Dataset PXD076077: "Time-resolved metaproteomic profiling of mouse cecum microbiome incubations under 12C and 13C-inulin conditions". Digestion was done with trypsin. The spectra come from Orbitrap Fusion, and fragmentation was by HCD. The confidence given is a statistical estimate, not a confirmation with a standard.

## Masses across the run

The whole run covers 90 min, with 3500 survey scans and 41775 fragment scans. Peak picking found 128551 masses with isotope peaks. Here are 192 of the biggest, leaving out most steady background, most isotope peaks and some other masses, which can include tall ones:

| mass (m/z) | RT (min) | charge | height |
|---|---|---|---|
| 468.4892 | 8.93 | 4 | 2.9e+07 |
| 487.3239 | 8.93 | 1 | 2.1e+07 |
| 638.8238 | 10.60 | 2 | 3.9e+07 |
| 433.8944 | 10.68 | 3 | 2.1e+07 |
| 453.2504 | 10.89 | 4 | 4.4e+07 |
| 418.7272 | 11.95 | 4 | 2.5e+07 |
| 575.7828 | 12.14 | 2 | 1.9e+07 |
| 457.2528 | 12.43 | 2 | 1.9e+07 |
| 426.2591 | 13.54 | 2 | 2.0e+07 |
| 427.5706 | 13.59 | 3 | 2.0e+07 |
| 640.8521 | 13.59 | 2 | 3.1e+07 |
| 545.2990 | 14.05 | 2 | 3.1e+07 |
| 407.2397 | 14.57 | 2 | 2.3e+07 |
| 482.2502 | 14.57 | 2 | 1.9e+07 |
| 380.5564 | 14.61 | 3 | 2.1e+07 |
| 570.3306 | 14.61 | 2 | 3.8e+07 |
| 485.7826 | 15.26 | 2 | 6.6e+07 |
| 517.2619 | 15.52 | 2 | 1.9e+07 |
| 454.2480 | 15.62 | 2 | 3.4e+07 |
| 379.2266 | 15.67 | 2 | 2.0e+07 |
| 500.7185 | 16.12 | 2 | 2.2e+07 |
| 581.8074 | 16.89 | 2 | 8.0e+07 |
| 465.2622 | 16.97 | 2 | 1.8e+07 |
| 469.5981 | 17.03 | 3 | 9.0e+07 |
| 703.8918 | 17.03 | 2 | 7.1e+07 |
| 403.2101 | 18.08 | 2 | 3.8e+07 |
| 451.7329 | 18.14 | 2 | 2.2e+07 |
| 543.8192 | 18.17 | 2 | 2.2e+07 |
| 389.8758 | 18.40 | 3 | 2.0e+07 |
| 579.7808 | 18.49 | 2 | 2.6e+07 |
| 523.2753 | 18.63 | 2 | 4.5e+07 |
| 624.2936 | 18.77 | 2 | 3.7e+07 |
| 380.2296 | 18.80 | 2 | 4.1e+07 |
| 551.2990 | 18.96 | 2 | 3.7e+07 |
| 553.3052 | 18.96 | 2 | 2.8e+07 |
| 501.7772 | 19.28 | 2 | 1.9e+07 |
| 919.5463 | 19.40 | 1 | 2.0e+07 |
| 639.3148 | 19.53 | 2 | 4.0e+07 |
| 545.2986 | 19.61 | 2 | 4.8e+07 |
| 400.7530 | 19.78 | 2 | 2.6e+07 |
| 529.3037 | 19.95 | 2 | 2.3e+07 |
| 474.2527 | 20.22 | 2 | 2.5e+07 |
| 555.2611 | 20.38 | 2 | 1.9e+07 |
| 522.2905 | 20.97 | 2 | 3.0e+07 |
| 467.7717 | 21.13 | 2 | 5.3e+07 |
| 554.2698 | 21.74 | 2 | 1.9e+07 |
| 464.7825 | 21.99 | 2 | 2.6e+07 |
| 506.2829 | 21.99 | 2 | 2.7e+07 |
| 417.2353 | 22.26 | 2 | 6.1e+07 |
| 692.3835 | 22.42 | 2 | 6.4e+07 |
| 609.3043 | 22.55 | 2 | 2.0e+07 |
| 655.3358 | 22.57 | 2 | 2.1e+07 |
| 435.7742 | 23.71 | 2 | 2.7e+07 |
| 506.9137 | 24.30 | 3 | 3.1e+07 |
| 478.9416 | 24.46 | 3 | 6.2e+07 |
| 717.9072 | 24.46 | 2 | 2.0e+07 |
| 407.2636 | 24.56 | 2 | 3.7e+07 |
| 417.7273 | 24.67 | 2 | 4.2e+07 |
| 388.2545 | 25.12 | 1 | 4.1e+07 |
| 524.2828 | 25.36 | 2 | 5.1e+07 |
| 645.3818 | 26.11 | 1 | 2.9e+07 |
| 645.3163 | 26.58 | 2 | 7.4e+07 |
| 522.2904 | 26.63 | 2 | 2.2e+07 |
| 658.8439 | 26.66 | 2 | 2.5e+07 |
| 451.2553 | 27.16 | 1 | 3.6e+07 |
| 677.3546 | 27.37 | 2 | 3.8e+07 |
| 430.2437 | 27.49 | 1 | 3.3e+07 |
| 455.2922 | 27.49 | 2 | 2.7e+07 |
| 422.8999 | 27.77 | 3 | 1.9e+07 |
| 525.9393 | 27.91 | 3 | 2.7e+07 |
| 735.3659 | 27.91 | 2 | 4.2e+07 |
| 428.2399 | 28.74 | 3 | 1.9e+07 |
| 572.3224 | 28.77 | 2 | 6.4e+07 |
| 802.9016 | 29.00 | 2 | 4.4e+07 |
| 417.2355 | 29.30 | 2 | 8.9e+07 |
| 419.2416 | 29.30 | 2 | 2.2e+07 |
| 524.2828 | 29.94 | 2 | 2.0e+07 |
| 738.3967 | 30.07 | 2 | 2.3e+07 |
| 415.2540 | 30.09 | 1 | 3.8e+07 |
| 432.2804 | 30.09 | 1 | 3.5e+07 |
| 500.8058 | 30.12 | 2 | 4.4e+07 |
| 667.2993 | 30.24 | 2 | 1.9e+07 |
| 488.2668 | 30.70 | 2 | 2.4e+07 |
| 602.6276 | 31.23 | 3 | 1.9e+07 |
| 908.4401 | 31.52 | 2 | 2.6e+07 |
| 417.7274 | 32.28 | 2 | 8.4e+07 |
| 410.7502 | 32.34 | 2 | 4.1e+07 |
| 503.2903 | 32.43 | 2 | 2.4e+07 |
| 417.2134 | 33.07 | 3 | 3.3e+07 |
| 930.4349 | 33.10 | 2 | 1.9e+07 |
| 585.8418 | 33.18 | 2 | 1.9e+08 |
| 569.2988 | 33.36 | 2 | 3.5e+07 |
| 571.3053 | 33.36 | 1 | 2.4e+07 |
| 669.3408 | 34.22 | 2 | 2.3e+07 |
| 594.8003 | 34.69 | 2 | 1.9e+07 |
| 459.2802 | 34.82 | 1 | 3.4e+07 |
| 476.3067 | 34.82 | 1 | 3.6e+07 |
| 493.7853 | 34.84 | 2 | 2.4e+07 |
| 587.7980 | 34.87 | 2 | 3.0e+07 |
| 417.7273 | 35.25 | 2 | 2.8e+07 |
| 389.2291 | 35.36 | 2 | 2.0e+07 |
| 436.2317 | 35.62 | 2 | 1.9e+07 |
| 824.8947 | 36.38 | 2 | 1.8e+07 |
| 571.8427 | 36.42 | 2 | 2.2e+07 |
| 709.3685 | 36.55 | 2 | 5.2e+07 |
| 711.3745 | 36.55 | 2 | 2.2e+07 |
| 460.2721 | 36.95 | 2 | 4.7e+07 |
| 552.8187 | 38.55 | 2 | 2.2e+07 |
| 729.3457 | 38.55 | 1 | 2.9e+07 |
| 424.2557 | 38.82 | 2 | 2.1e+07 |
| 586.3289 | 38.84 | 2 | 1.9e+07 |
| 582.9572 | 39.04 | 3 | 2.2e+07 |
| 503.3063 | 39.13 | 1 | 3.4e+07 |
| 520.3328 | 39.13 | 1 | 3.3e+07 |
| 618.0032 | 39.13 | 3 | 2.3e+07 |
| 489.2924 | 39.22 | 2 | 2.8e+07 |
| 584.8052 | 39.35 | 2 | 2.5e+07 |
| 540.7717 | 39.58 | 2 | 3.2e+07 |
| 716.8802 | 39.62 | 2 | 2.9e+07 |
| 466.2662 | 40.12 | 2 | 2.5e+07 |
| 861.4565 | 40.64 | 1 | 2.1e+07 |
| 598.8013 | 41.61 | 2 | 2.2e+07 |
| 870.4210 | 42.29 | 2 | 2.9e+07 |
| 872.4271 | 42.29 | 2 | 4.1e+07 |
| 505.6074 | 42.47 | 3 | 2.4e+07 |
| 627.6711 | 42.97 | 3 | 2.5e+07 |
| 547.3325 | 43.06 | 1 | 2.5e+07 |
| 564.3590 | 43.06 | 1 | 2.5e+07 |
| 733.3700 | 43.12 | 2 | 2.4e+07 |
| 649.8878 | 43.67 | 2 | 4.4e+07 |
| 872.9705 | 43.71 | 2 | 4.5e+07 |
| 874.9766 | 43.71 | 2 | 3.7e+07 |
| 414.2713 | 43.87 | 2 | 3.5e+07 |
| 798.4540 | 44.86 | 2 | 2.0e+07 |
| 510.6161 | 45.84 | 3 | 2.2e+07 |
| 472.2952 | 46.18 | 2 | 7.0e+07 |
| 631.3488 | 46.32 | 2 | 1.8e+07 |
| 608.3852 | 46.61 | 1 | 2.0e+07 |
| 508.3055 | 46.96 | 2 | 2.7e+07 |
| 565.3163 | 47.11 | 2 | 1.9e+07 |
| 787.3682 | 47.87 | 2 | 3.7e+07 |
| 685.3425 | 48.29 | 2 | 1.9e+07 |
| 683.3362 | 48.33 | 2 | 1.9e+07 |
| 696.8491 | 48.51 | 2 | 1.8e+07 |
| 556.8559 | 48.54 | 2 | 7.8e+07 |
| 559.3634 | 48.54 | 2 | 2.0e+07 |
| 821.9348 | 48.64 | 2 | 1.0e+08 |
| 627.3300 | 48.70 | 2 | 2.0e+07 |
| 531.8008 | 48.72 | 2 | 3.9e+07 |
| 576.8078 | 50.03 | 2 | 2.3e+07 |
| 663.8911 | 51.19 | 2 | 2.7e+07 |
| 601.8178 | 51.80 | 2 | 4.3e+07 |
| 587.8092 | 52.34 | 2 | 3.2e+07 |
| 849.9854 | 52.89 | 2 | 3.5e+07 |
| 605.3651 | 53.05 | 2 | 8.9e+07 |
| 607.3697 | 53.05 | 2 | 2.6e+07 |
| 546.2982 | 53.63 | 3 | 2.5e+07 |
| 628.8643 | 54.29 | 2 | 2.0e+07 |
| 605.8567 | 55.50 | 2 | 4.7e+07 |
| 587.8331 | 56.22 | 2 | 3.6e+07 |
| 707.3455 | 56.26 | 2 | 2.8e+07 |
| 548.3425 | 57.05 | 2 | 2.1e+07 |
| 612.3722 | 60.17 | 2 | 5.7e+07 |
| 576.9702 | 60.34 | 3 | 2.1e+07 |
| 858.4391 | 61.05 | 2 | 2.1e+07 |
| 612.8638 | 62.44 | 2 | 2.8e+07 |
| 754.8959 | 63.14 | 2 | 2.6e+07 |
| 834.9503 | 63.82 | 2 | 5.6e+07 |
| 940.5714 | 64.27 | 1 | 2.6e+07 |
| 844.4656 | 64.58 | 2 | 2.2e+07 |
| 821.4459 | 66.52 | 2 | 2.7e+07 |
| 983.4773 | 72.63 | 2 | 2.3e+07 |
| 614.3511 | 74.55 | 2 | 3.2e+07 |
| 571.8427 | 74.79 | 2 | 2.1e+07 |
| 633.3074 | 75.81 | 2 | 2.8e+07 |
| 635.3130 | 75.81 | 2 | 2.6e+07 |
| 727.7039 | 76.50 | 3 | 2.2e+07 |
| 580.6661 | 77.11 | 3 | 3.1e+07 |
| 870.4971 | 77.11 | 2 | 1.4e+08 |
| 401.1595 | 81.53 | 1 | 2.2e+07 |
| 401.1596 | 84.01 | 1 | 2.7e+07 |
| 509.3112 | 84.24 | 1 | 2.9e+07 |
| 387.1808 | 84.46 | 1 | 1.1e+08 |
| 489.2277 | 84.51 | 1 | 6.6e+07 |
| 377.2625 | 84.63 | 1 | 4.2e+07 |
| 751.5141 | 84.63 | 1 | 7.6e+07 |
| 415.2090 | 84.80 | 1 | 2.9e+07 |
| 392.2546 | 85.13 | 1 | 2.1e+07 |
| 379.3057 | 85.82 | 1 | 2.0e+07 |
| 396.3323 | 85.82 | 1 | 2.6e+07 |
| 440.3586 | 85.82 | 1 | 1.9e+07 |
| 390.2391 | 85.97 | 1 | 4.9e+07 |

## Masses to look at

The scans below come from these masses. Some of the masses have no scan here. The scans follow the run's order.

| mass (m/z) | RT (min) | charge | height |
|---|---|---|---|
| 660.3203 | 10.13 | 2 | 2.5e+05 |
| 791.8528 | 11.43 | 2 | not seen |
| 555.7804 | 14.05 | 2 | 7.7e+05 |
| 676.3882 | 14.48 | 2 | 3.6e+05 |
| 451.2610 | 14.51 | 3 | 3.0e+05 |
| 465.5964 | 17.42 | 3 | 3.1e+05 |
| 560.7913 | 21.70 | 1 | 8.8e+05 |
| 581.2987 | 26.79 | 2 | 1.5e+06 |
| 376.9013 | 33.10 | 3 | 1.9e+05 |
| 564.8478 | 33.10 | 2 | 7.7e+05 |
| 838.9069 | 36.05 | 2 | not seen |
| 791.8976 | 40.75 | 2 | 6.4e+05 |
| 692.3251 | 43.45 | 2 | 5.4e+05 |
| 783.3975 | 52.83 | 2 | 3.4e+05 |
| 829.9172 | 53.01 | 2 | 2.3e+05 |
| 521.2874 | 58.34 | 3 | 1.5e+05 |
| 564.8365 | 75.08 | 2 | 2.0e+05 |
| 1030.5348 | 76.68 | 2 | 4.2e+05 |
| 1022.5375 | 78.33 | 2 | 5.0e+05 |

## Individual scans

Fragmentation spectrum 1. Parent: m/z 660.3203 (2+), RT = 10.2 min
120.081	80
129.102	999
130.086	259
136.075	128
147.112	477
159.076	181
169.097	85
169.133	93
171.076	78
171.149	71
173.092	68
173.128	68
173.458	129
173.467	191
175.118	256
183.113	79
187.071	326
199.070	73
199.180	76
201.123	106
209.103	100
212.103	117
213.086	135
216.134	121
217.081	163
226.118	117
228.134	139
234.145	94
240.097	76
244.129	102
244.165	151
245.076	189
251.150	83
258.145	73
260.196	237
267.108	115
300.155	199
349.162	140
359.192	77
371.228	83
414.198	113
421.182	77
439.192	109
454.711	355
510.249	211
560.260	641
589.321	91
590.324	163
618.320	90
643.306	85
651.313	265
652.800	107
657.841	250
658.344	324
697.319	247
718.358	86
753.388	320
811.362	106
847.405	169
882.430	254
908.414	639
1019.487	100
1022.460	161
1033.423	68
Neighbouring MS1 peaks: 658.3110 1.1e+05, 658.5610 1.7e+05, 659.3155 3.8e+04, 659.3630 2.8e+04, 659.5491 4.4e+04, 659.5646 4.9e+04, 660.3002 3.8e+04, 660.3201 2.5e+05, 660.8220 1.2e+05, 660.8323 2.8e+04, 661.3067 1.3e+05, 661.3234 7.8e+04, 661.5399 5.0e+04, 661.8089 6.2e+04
Matches:
1) EGASKEEAEQ[+0.9840]IK (prob. 0.95)
Peaks accounted for: y1-H2O = 129.10, y1-NH3 = 130.09, y1 = 147.11, a2 = 159.08, b2 = 187.07, b3-H2O = 240.10, y2 = 260.20, y3-H2O = 371.23, y5 = 589.32, precursor-H2O^2 = 651.31, y6 = 718.36, y7 = 847.41

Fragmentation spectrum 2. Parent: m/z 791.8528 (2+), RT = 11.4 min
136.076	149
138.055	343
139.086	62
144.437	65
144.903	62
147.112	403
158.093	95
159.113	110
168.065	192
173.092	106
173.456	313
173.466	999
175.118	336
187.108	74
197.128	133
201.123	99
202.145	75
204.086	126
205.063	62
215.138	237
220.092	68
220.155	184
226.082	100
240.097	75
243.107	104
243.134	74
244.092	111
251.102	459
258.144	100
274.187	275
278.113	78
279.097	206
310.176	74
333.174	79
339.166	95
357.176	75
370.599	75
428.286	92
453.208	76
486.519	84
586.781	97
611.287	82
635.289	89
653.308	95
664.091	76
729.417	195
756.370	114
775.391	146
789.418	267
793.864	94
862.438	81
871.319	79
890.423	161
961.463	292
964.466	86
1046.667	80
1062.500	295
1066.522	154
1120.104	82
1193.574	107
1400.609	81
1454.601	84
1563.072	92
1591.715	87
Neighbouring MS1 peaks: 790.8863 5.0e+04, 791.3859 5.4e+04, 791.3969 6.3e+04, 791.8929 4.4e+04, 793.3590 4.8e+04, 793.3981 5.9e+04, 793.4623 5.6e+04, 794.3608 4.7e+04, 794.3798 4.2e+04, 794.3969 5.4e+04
Matches:
1) DYNQTADEDKEVR (prob. 0.99)
Peaks accounted for: Imm-Y = 136.08, y1-NH3 = 158.09, y1 = 175.12, a2 = 251.10, y2 = 274.19, b2 = 279.10, y10-H2O^2 = 586.78, y6 = 775.39, y7 = 890.42, y8 = 961.46, y9 = 1062.50

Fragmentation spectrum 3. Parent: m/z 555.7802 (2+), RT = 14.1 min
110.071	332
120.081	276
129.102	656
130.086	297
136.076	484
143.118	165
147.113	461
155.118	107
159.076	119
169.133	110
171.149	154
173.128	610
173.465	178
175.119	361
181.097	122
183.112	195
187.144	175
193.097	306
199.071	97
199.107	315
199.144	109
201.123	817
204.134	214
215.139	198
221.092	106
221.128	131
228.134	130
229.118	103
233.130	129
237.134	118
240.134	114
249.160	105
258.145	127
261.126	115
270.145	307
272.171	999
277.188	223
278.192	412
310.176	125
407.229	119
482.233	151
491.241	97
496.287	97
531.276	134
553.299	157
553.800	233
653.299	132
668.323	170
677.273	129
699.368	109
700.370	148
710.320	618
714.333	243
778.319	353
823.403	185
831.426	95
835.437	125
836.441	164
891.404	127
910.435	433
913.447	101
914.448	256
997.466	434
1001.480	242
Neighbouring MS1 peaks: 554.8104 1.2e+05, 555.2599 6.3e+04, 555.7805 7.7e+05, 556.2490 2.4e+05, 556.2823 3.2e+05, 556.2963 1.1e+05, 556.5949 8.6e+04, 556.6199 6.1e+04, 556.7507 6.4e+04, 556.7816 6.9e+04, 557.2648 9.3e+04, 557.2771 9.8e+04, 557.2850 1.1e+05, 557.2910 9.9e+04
Matches:
1) ISSLGNNSYR (prob. 0.99)
Peaks accounted for: Imm-Y = 136.08, a2 = 173.13, y1 = 175.12, b2-H2O = 183.11, b2 = 201.12, int. SLG-H2O = 240.13, int. SLG = 258.15, b3-H2O = 270.15, y5 = 653.30, y6 = 710.32, y7 = 823.40, y8 = 910.44, y9 = 997.47

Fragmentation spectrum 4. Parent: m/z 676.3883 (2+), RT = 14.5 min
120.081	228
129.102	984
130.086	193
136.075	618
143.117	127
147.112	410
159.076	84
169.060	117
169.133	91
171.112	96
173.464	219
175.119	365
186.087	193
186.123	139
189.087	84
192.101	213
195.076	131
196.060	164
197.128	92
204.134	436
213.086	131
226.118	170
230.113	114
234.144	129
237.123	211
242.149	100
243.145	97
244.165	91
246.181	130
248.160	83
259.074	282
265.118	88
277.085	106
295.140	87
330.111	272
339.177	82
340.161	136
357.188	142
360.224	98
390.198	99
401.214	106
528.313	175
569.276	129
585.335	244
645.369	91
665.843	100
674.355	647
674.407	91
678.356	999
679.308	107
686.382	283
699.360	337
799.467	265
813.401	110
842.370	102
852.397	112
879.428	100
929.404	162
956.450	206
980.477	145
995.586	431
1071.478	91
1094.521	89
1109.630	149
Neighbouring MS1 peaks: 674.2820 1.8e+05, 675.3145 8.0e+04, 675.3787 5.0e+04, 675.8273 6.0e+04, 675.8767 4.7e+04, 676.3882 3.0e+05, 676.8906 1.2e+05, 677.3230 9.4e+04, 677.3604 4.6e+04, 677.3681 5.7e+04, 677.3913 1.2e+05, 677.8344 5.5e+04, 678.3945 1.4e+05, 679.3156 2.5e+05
Matches:
1) KNNPVLTGPAGVGK (prob. 0.99)
Peaks accounted for: y1-H2O = 129.10, y1-NH3 = 130.09, y1 = 147.11, y2-H2O = 186.12, y2 = 204.13, b2-NH3 = 226.12, b2 = 243.15, b3-H2O = 339.18, b3-NH3 = 340.16, b3 = 357.19, y4 = 360.22, y6 = 528.31, y7 = 585.34, y8 = 686.38, y9 = 799.47, y11 = 995.59, y12 = 1109.63

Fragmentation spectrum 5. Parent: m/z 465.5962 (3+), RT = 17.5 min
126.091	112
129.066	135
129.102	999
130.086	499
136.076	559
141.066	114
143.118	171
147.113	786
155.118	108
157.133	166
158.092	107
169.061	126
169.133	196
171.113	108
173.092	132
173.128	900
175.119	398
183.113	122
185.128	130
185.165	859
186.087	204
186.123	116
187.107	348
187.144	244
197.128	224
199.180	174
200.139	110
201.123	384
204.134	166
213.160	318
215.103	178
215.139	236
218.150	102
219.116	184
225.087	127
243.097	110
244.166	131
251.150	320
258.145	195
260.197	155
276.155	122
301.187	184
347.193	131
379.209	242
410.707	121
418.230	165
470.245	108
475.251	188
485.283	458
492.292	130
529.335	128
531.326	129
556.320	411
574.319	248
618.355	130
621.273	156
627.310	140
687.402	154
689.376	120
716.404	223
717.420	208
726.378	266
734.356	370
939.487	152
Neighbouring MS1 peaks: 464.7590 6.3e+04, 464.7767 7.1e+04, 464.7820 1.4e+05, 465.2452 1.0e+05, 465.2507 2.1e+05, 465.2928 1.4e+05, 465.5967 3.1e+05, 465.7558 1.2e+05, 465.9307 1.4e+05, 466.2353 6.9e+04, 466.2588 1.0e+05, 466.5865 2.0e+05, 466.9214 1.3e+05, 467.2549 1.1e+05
Matches:
1) KAPDGTGVIAGGPVR (prob. 0.99)
Peaks accounted for: y1-NH3 = 158.09, y1 = 175.12, b2-NH3 = 183.11, y3^2 = 186.12, b2 = 200.14, y5 = 485.28, y6 = 556.32, b7 = 627.31, b8 = 726.38

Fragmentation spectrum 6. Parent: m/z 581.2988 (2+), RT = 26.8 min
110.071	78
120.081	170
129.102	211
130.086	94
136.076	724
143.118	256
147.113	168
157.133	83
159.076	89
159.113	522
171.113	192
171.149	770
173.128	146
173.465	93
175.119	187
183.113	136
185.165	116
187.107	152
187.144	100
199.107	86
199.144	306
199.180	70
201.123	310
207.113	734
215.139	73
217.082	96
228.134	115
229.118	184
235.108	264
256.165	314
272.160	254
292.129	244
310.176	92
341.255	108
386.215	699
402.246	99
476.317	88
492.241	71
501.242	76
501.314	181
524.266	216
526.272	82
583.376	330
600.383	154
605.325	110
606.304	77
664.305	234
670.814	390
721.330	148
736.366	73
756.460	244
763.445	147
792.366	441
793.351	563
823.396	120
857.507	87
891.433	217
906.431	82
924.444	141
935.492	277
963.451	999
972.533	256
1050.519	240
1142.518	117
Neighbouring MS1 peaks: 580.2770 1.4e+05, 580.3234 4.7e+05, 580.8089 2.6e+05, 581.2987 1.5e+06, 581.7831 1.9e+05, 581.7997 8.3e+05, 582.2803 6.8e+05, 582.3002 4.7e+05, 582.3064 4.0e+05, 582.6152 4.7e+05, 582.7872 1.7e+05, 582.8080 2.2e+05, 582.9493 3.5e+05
Matches:
1) IAAIEYDPNR (prob. 0.99)
Peaks accounted for: Imm-Y = 136.08, a2 = 157.13, y1 = 175.12, b3 = 256.17, y3 = 386.22, y4 = 501.24, y5 = 664.31, y6 = 793.35, y7 = 906.43

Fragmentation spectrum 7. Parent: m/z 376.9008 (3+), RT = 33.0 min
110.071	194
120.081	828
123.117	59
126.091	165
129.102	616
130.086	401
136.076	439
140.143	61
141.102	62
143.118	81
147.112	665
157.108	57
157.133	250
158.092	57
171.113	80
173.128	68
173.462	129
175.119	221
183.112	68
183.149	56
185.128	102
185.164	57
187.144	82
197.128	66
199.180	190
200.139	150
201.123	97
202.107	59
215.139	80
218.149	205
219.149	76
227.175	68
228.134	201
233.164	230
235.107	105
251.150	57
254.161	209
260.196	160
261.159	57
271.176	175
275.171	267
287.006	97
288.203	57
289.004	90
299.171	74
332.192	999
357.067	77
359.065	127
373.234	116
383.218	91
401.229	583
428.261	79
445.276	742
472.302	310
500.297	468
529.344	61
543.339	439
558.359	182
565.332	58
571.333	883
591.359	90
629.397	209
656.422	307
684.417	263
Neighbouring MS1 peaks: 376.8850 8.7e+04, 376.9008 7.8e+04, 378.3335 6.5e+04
Matches:
1) RPFVAILGGAK (prob. 0.99)
Peaks accounted for: Imm-F = 120.08, y1-H2O = 129.10, y1-NH3 = 130.09, int. VA-CO = 143.12, y1 = 147.11, int. AI-CO = 157.13, int. VA = 171.11, int. AI = 185.13, int. IL-CO = 199.18, y2-H2O = 200.14, y2-NH3 = 201.12, y2 = 218.15, int. IL = 227.18, int. LGG = 228.13, b2 = 254.16, y3 = 275.17, int. LGGA = 299.17, y4 = 332.19, a3 = 373.23, b3-H2O = 383.22, b3 = 401.23, y5 = 445.28, a4 = 472.30, b4 = 500.30, a5 = 543.34, y6 = 558.36, b5 = 571.33, y7 = 629.40, a6 = 656.42, b6 = 684.42

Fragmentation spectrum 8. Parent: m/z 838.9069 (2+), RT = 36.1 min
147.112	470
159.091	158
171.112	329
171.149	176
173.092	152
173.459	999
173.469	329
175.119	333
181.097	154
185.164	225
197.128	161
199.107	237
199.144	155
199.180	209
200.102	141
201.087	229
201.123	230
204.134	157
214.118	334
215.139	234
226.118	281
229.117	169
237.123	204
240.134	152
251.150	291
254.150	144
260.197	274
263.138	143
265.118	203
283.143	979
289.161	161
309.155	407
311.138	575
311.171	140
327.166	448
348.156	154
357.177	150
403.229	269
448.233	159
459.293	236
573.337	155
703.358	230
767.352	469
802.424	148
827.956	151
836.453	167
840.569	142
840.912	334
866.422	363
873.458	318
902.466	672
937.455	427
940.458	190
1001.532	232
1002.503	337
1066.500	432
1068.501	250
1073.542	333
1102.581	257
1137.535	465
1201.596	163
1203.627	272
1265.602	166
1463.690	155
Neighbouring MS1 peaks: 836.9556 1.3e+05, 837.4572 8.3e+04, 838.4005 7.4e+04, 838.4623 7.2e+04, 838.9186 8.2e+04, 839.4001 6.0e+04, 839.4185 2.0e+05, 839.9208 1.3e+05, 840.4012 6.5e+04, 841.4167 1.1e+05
Matches:
1) VNPTQAEAVTM[+15.9949]AC[+57.0215]LR (prob. 0.99)
Peaks accounted for: y1 = 175.12, b2 = 214.12, b3 = 311.17, y3 = 448.23, y6-CH4SO = 703.36, y6 = 767.35, y7-CH4SO = 802.42, y7 = 866.42, y8-CH4SO = 873.46, y8 = 937.46, y9-CH4SO = 1002.50, y9 = 1066.50, y10-CH4SO = 1073.54, y10 = 1137.54, y11-CH4SO = 1201.60, y11 = 1265.60, y13 = 1463.69

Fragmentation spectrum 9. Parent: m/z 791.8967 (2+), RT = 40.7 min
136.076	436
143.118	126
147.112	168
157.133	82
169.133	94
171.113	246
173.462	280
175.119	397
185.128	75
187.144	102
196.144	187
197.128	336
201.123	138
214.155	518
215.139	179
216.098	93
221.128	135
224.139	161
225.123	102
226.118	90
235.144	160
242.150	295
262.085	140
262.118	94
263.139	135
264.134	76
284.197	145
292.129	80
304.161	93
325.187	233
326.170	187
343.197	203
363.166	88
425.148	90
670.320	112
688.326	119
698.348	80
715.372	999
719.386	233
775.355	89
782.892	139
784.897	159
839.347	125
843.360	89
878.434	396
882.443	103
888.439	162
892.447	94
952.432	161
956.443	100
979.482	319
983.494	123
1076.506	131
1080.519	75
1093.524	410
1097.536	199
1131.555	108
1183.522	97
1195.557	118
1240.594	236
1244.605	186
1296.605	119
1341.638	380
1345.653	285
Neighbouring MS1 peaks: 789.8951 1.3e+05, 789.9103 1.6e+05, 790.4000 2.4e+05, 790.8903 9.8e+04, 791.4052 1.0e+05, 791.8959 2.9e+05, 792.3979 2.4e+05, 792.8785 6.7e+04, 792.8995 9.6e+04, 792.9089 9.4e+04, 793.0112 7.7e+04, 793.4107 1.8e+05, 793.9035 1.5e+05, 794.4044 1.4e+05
Matches:
1) QLTFNTYPTNVER (prob. 0.99)
Peaks accounted for: Imm-Y = 136.08, y1 = 175.12, int. LT-CO = 187.14, int. LT-H2O = 197.13, a2 = 214.16, int. LT = 215.14, int. NT = 216.10, b2-H2O = 224.14, b2-NH3 = 225.12, b2 = 242.15, int. FN = 262.12, y2 = 304.16, b3-H2O = 325.19, b3-NH3 = 326.17, b3 = 343.20, int. TFN = 363.17, b6-NH3 = 688.33, y6-NH3 = 698.35, y6 = 715.37, precursor-H2O^2 = 782.89, y7 = 878.43, y8 = 979.48, y9-NH3 = 1076.51, y9 = 1093.52, y10 = 1240.59, y11 = 1341.64
Likely interfering peptide: VALTGSVLSNNAM[+15.9949]MR, 2+, precursor 790.40. Ions: b2 = 171.11, b3 = 284.20, y7 = 839.35, y8 = 952.43, y11 = 1195.56, y12 = 1296.61

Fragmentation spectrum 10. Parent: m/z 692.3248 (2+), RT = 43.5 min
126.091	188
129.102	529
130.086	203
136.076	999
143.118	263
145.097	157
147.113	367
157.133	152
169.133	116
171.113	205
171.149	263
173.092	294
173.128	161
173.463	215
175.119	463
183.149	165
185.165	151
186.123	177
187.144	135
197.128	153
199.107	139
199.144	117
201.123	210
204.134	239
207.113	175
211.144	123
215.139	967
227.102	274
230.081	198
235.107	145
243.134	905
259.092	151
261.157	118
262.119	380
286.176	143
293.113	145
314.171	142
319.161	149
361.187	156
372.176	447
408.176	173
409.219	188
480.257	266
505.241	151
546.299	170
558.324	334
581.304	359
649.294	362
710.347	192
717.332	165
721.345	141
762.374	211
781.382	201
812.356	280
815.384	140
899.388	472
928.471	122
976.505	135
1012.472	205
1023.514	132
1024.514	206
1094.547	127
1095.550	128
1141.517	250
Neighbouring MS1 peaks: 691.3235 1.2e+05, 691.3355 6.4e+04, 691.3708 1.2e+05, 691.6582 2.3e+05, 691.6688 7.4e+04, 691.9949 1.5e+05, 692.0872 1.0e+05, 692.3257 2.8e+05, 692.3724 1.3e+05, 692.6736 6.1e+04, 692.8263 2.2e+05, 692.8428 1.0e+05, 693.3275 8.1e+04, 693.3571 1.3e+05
Matches:
1) IEELSYGSWDGK (prob. 0.99)
Peaks accounted for: y1-H2O = 129.10, y1-NH3 = 130.09, Imm-Y = 136.08, y1 = 147.11, y2-H2O = 186.12, y2 = 204.13, a2 = 215.14, b2 = 243.13, y3 = 319.16, b3 = 372.18, y4 = 505.24, y6 = 649.29, y7 = 812.36, y8 = 899.39, y9 = 1012.47, y10 = 1141.52

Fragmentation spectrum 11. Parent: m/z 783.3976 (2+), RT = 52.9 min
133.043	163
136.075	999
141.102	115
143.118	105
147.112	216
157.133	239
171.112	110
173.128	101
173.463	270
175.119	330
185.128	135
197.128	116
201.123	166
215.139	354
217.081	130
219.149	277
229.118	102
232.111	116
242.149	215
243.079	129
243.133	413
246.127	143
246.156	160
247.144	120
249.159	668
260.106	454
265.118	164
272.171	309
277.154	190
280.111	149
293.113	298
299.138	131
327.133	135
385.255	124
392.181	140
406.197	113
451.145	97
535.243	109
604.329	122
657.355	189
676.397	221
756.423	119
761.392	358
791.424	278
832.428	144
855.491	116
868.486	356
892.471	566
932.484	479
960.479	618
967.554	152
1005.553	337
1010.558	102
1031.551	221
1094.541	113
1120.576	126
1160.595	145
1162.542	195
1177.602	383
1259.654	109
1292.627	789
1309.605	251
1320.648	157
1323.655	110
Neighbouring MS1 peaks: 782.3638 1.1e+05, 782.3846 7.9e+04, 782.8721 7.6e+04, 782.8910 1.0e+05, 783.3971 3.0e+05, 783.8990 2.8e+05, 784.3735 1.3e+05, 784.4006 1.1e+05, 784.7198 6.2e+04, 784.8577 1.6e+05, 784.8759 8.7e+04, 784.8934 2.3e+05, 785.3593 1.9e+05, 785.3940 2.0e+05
Matches:
1) LEYEVGTM[+15.9949]IEIPR (prob. 0.99)
Peaks accounted for: Imm-Y = 136.08, y1 = 175.12, a2 = 215.14, b2 = 243.13, y2 = 272.17, y3 = 385.26, int. YEV = 392.18, b3 = 406.20, b4 = 535.24, y8-CH4SO = 868.49, y8 = 932.48, y9-CH4SO = 967.55, y9 = 1031.55, y10 = 1160.60, y11-CH4SO = 1259.65, y11 = 1323.66

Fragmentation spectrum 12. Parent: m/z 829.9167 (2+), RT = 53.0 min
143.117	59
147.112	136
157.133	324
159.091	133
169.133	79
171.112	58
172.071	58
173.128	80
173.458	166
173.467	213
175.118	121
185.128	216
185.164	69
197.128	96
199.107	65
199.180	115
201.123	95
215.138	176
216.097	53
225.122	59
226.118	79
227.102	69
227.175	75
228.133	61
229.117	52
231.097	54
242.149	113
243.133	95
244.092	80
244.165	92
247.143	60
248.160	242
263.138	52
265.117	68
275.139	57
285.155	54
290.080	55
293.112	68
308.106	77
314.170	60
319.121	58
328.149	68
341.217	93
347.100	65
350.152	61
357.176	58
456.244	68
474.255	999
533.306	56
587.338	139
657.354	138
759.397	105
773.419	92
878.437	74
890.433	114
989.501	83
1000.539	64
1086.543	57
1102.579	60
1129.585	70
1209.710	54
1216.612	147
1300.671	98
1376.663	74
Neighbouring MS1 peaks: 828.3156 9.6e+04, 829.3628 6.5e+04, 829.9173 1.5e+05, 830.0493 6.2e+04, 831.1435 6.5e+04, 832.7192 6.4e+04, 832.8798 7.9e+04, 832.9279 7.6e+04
Matches:
1) ALEESDQLWIPETK (prob. 0.99)
Peaks accounted for: y1 = 147.11, a2 = 157.13, Imm-W = 159.09, b2 = 185.13, y2 = 248.16, b3 = 314.17, int. PET = 328.15, int. DQL = 357.18, y4-H2O = 456.24, y4 = 474.26, y5 = 587.34, y6 = 773.42, y9 = 1129.59, y10 = 1216.61

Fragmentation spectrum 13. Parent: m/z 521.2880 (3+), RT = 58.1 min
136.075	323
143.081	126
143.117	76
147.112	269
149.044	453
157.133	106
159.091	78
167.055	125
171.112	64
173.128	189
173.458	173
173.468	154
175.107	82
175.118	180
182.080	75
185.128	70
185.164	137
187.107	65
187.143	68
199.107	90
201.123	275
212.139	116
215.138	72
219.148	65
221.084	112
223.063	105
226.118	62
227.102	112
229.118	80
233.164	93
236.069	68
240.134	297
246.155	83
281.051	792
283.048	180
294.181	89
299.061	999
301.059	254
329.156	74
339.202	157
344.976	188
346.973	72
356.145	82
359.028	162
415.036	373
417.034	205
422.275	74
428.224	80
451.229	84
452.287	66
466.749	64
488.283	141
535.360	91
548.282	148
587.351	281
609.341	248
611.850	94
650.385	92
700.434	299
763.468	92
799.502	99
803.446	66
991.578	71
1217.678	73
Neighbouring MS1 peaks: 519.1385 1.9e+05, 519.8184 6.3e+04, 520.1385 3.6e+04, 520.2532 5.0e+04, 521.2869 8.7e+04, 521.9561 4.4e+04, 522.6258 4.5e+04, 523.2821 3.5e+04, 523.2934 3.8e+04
Matches:
1) AATTPEEVIDIFKK (prob. 0.90)
Peaks accounted for: b2 = 143.08, y1 = 147.11, b3-H2O = 226.12, y3 = 422.28, y4 = 535.36, y10^2 = 609.34, y5 = 650.39, y6 = 763.47, y8 = 991.58, y10 = 1217.68

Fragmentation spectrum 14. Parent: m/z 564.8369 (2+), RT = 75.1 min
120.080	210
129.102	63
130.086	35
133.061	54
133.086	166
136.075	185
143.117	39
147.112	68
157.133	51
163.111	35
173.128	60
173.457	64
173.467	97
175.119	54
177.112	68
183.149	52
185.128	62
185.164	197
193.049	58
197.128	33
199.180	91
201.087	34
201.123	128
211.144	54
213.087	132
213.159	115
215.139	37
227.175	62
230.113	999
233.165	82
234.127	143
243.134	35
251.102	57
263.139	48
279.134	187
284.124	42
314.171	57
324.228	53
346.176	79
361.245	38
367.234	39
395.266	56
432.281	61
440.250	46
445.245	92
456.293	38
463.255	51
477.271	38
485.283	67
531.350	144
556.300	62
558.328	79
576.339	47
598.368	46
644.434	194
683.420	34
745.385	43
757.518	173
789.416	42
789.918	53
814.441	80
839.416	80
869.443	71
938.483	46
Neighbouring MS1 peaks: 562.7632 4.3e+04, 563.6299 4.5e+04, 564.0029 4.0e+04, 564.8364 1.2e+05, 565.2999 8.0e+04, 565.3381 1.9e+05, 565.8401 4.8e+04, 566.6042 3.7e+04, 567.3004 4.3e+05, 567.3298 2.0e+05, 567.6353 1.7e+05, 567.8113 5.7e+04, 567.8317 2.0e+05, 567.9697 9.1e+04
Matches:
1) LVYSILPIPN (prob. 0.50)
2) LVYSLLPIPN (prob. 0.50)
Peaks accounted for under the best match: y1 = 133.06, Imm-Y = 136.08, a2 = 185.16, y2-NH3 = 213.09, b2 = 213.16, y2 = 230.11, int. ILP = 324.23, y4 = 440.25, b4-H2O = 445.25, b4 = 463.26, int. YSIL = 477.27, b5-H2O = 558.33, b5 = 576.34

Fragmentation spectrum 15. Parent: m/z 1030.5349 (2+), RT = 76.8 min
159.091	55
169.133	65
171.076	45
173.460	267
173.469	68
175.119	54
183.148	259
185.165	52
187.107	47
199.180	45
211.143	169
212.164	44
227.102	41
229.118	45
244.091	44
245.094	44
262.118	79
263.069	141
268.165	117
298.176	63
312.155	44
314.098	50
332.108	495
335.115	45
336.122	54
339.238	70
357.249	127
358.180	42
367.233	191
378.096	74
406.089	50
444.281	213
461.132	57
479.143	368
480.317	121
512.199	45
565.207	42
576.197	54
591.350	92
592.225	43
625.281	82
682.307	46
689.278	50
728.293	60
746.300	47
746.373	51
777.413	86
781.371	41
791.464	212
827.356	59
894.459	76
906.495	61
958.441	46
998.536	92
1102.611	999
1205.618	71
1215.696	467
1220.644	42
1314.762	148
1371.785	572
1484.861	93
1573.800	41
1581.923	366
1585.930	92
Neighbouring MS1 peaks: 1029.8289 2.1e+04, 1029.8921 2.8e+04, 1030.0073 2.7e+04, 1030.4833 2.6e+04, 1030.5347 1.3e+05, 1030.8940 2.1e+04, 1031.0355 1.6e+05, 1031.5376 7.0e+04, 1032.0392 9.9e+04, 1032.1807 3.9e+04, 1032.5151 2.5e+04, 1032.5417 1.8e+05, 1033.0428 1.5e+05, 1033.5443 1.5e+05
Matches:
1) TDDM[+15.9949]PIGVIPVDSLFSPIK (prob. 0.99)
Peaks accounted for: int. PI-CO = 183.15, int. PI = 211.14, int. M[+15.9949]P = 245.09, int. DM[+15.9949] = 263.07, int. PIG = 268.17, int. SPI = 298.18, int. PVD = 312.16, b3-H2O = 314.10, b3 = 332.11, y3-H2O = 339.24, y3 = 357.25, int. M[+15.9949]PI = 358.18, int. PIGV = 367.23, int. DDM[+15.9949] = 378.10, y4 = 444.28, b4-H2O = 461.13, b4 = 479.14, int. PIGVI = 480.32, b5-CH4SO = 512.20, b5 = 576.20, y5 = 591.35, b6-CH4SO = 625.28, b7-CH4SO = 682.31, b6 = 689.28, b7-H2O = 728.29, b7 = 746.30, b8-CH4SO = 781.37, y7 = 791.46, b8-H2O = 827.36, b9-CH4SO = 894.46, y8 = 906.50, precursor-CH4SO^2 = 998.54, y10 = 1102.61, y11 = 1215.70, y12 = 1314.76, y13 = 1371.79, y14 = 1484.86, y15 = 1581.92

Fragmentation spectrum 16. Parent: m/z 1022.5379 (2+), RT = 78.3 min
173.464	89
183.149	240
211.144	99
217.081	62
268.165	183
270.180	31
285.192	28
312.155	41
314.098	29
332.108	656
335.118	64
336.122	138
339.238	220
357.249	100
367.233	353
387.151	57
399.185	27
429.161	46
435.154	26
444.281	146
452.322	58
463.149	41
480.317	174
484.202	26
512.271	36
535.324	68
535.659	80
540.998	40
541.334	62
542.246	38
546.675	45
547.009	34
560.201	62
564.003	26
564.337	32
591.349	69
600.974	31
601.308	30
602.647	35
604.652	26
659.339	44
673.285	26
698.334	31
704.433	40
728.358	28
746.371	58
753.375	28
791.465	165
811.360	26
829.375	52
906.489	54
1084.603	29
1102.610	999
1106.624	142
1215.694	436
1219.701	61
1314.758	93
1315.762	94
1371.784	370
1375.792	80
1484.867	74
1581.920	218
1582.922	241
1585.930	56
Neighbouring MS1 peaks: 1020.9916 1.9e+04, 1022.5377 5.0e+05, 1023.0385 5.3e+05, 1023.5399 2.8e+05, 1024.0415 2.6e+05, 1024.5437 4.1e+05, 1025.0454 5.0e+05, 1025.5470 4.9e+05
Relative to scan 15, the neutral mass is about 15.99 Da lighter. Shared peaks include scan 15's y7, y8, y10, y11, y12, y13, y14 and y15. Moved by the same mass: scan 15's b4 to 463.15, b5 to 560.20, b6 to 673.29.
Matches:
1) TDDMPIGVIPVDSLFSPIK (prob. 0.99)
Peaks accounted for: int. PI-CO = 183.15, int. PI = 211.14, b2 = 217.08, int. PIG = 268.17, int. IGV = 270.18, int. PVD = 312.16, b3-H2O = 314.10, b3 = 332.11, y3-H2O = 339.24, y3 = 357.25, int. PIGV = 367.23, int. PVDS = 399.19, a4 = 435.15, y4 = 444.28, b4 = 463.15, int. PIGVI = 480.32, int. PVDSL = 512.27, b5 = 560.20, y5 = 591.35, int. PVDSLF = 659.34, b6 = 673.29, y6 = 704.43, y7 = 791.47, b8-H2O = 811.36, b8 = 829.38, y8 = 906.49, y10-H2O = 1084.60, y10 = 1102.61, y11 = 1215.69, y12 = 1314.76, y12 M+1 = 1315.76, y13 = 1371.78, y14 = 1484.87, y15 = 1581.92, y15 M+1 = 1582.92

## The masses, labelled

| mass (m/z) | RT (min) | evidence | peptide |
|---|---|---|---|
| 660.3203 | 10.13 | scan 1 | EGASKEEAEQ[+0.9840]IK |
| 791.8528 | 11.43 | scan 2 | DYNQTADEDKEVR |
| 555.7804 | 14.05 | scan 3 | ISSLGNNSYR |
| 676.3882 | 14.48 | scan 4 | KNNPVLTGPAGVGK |
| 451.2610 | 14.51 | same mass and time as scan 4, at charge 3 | KNNPVLTGPAGVGK |
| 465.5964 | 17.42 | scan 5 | KAPDGTGVIAGGPVR |
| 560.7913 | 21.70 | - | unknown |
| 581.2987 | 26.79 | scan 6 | IAAIEYDPNR |
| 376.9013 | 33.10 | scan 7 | RPFVAILGGAK |
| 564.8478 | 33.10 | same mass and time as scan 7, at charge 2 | RPFVAILGGAK |
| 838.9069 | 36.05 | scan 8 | VNPTQAEAVTM[+15.9949]AC[+57.0215]LR |
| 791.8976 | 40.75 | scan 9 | QLTFNTYPTNVER |
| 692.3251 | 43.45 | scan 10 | IEELSYGSWDGK |
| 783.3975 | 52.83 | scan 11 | LEYEVGTM[+15.9949]IEIPR |
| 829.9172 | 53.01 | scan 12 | ALEESDQLWIPETK |
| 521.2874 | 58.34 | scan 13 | AATTPEEVIDIFKK |
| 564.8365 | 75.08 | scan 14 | LVYSILPIPN (I or L uncertain) |
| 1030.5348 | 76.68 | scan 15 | TDDM[+15.9949]PIGVIPVDSLFSPIK |
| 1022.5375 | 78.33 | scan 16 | TDDMPIGVIPVDSLFSPIK |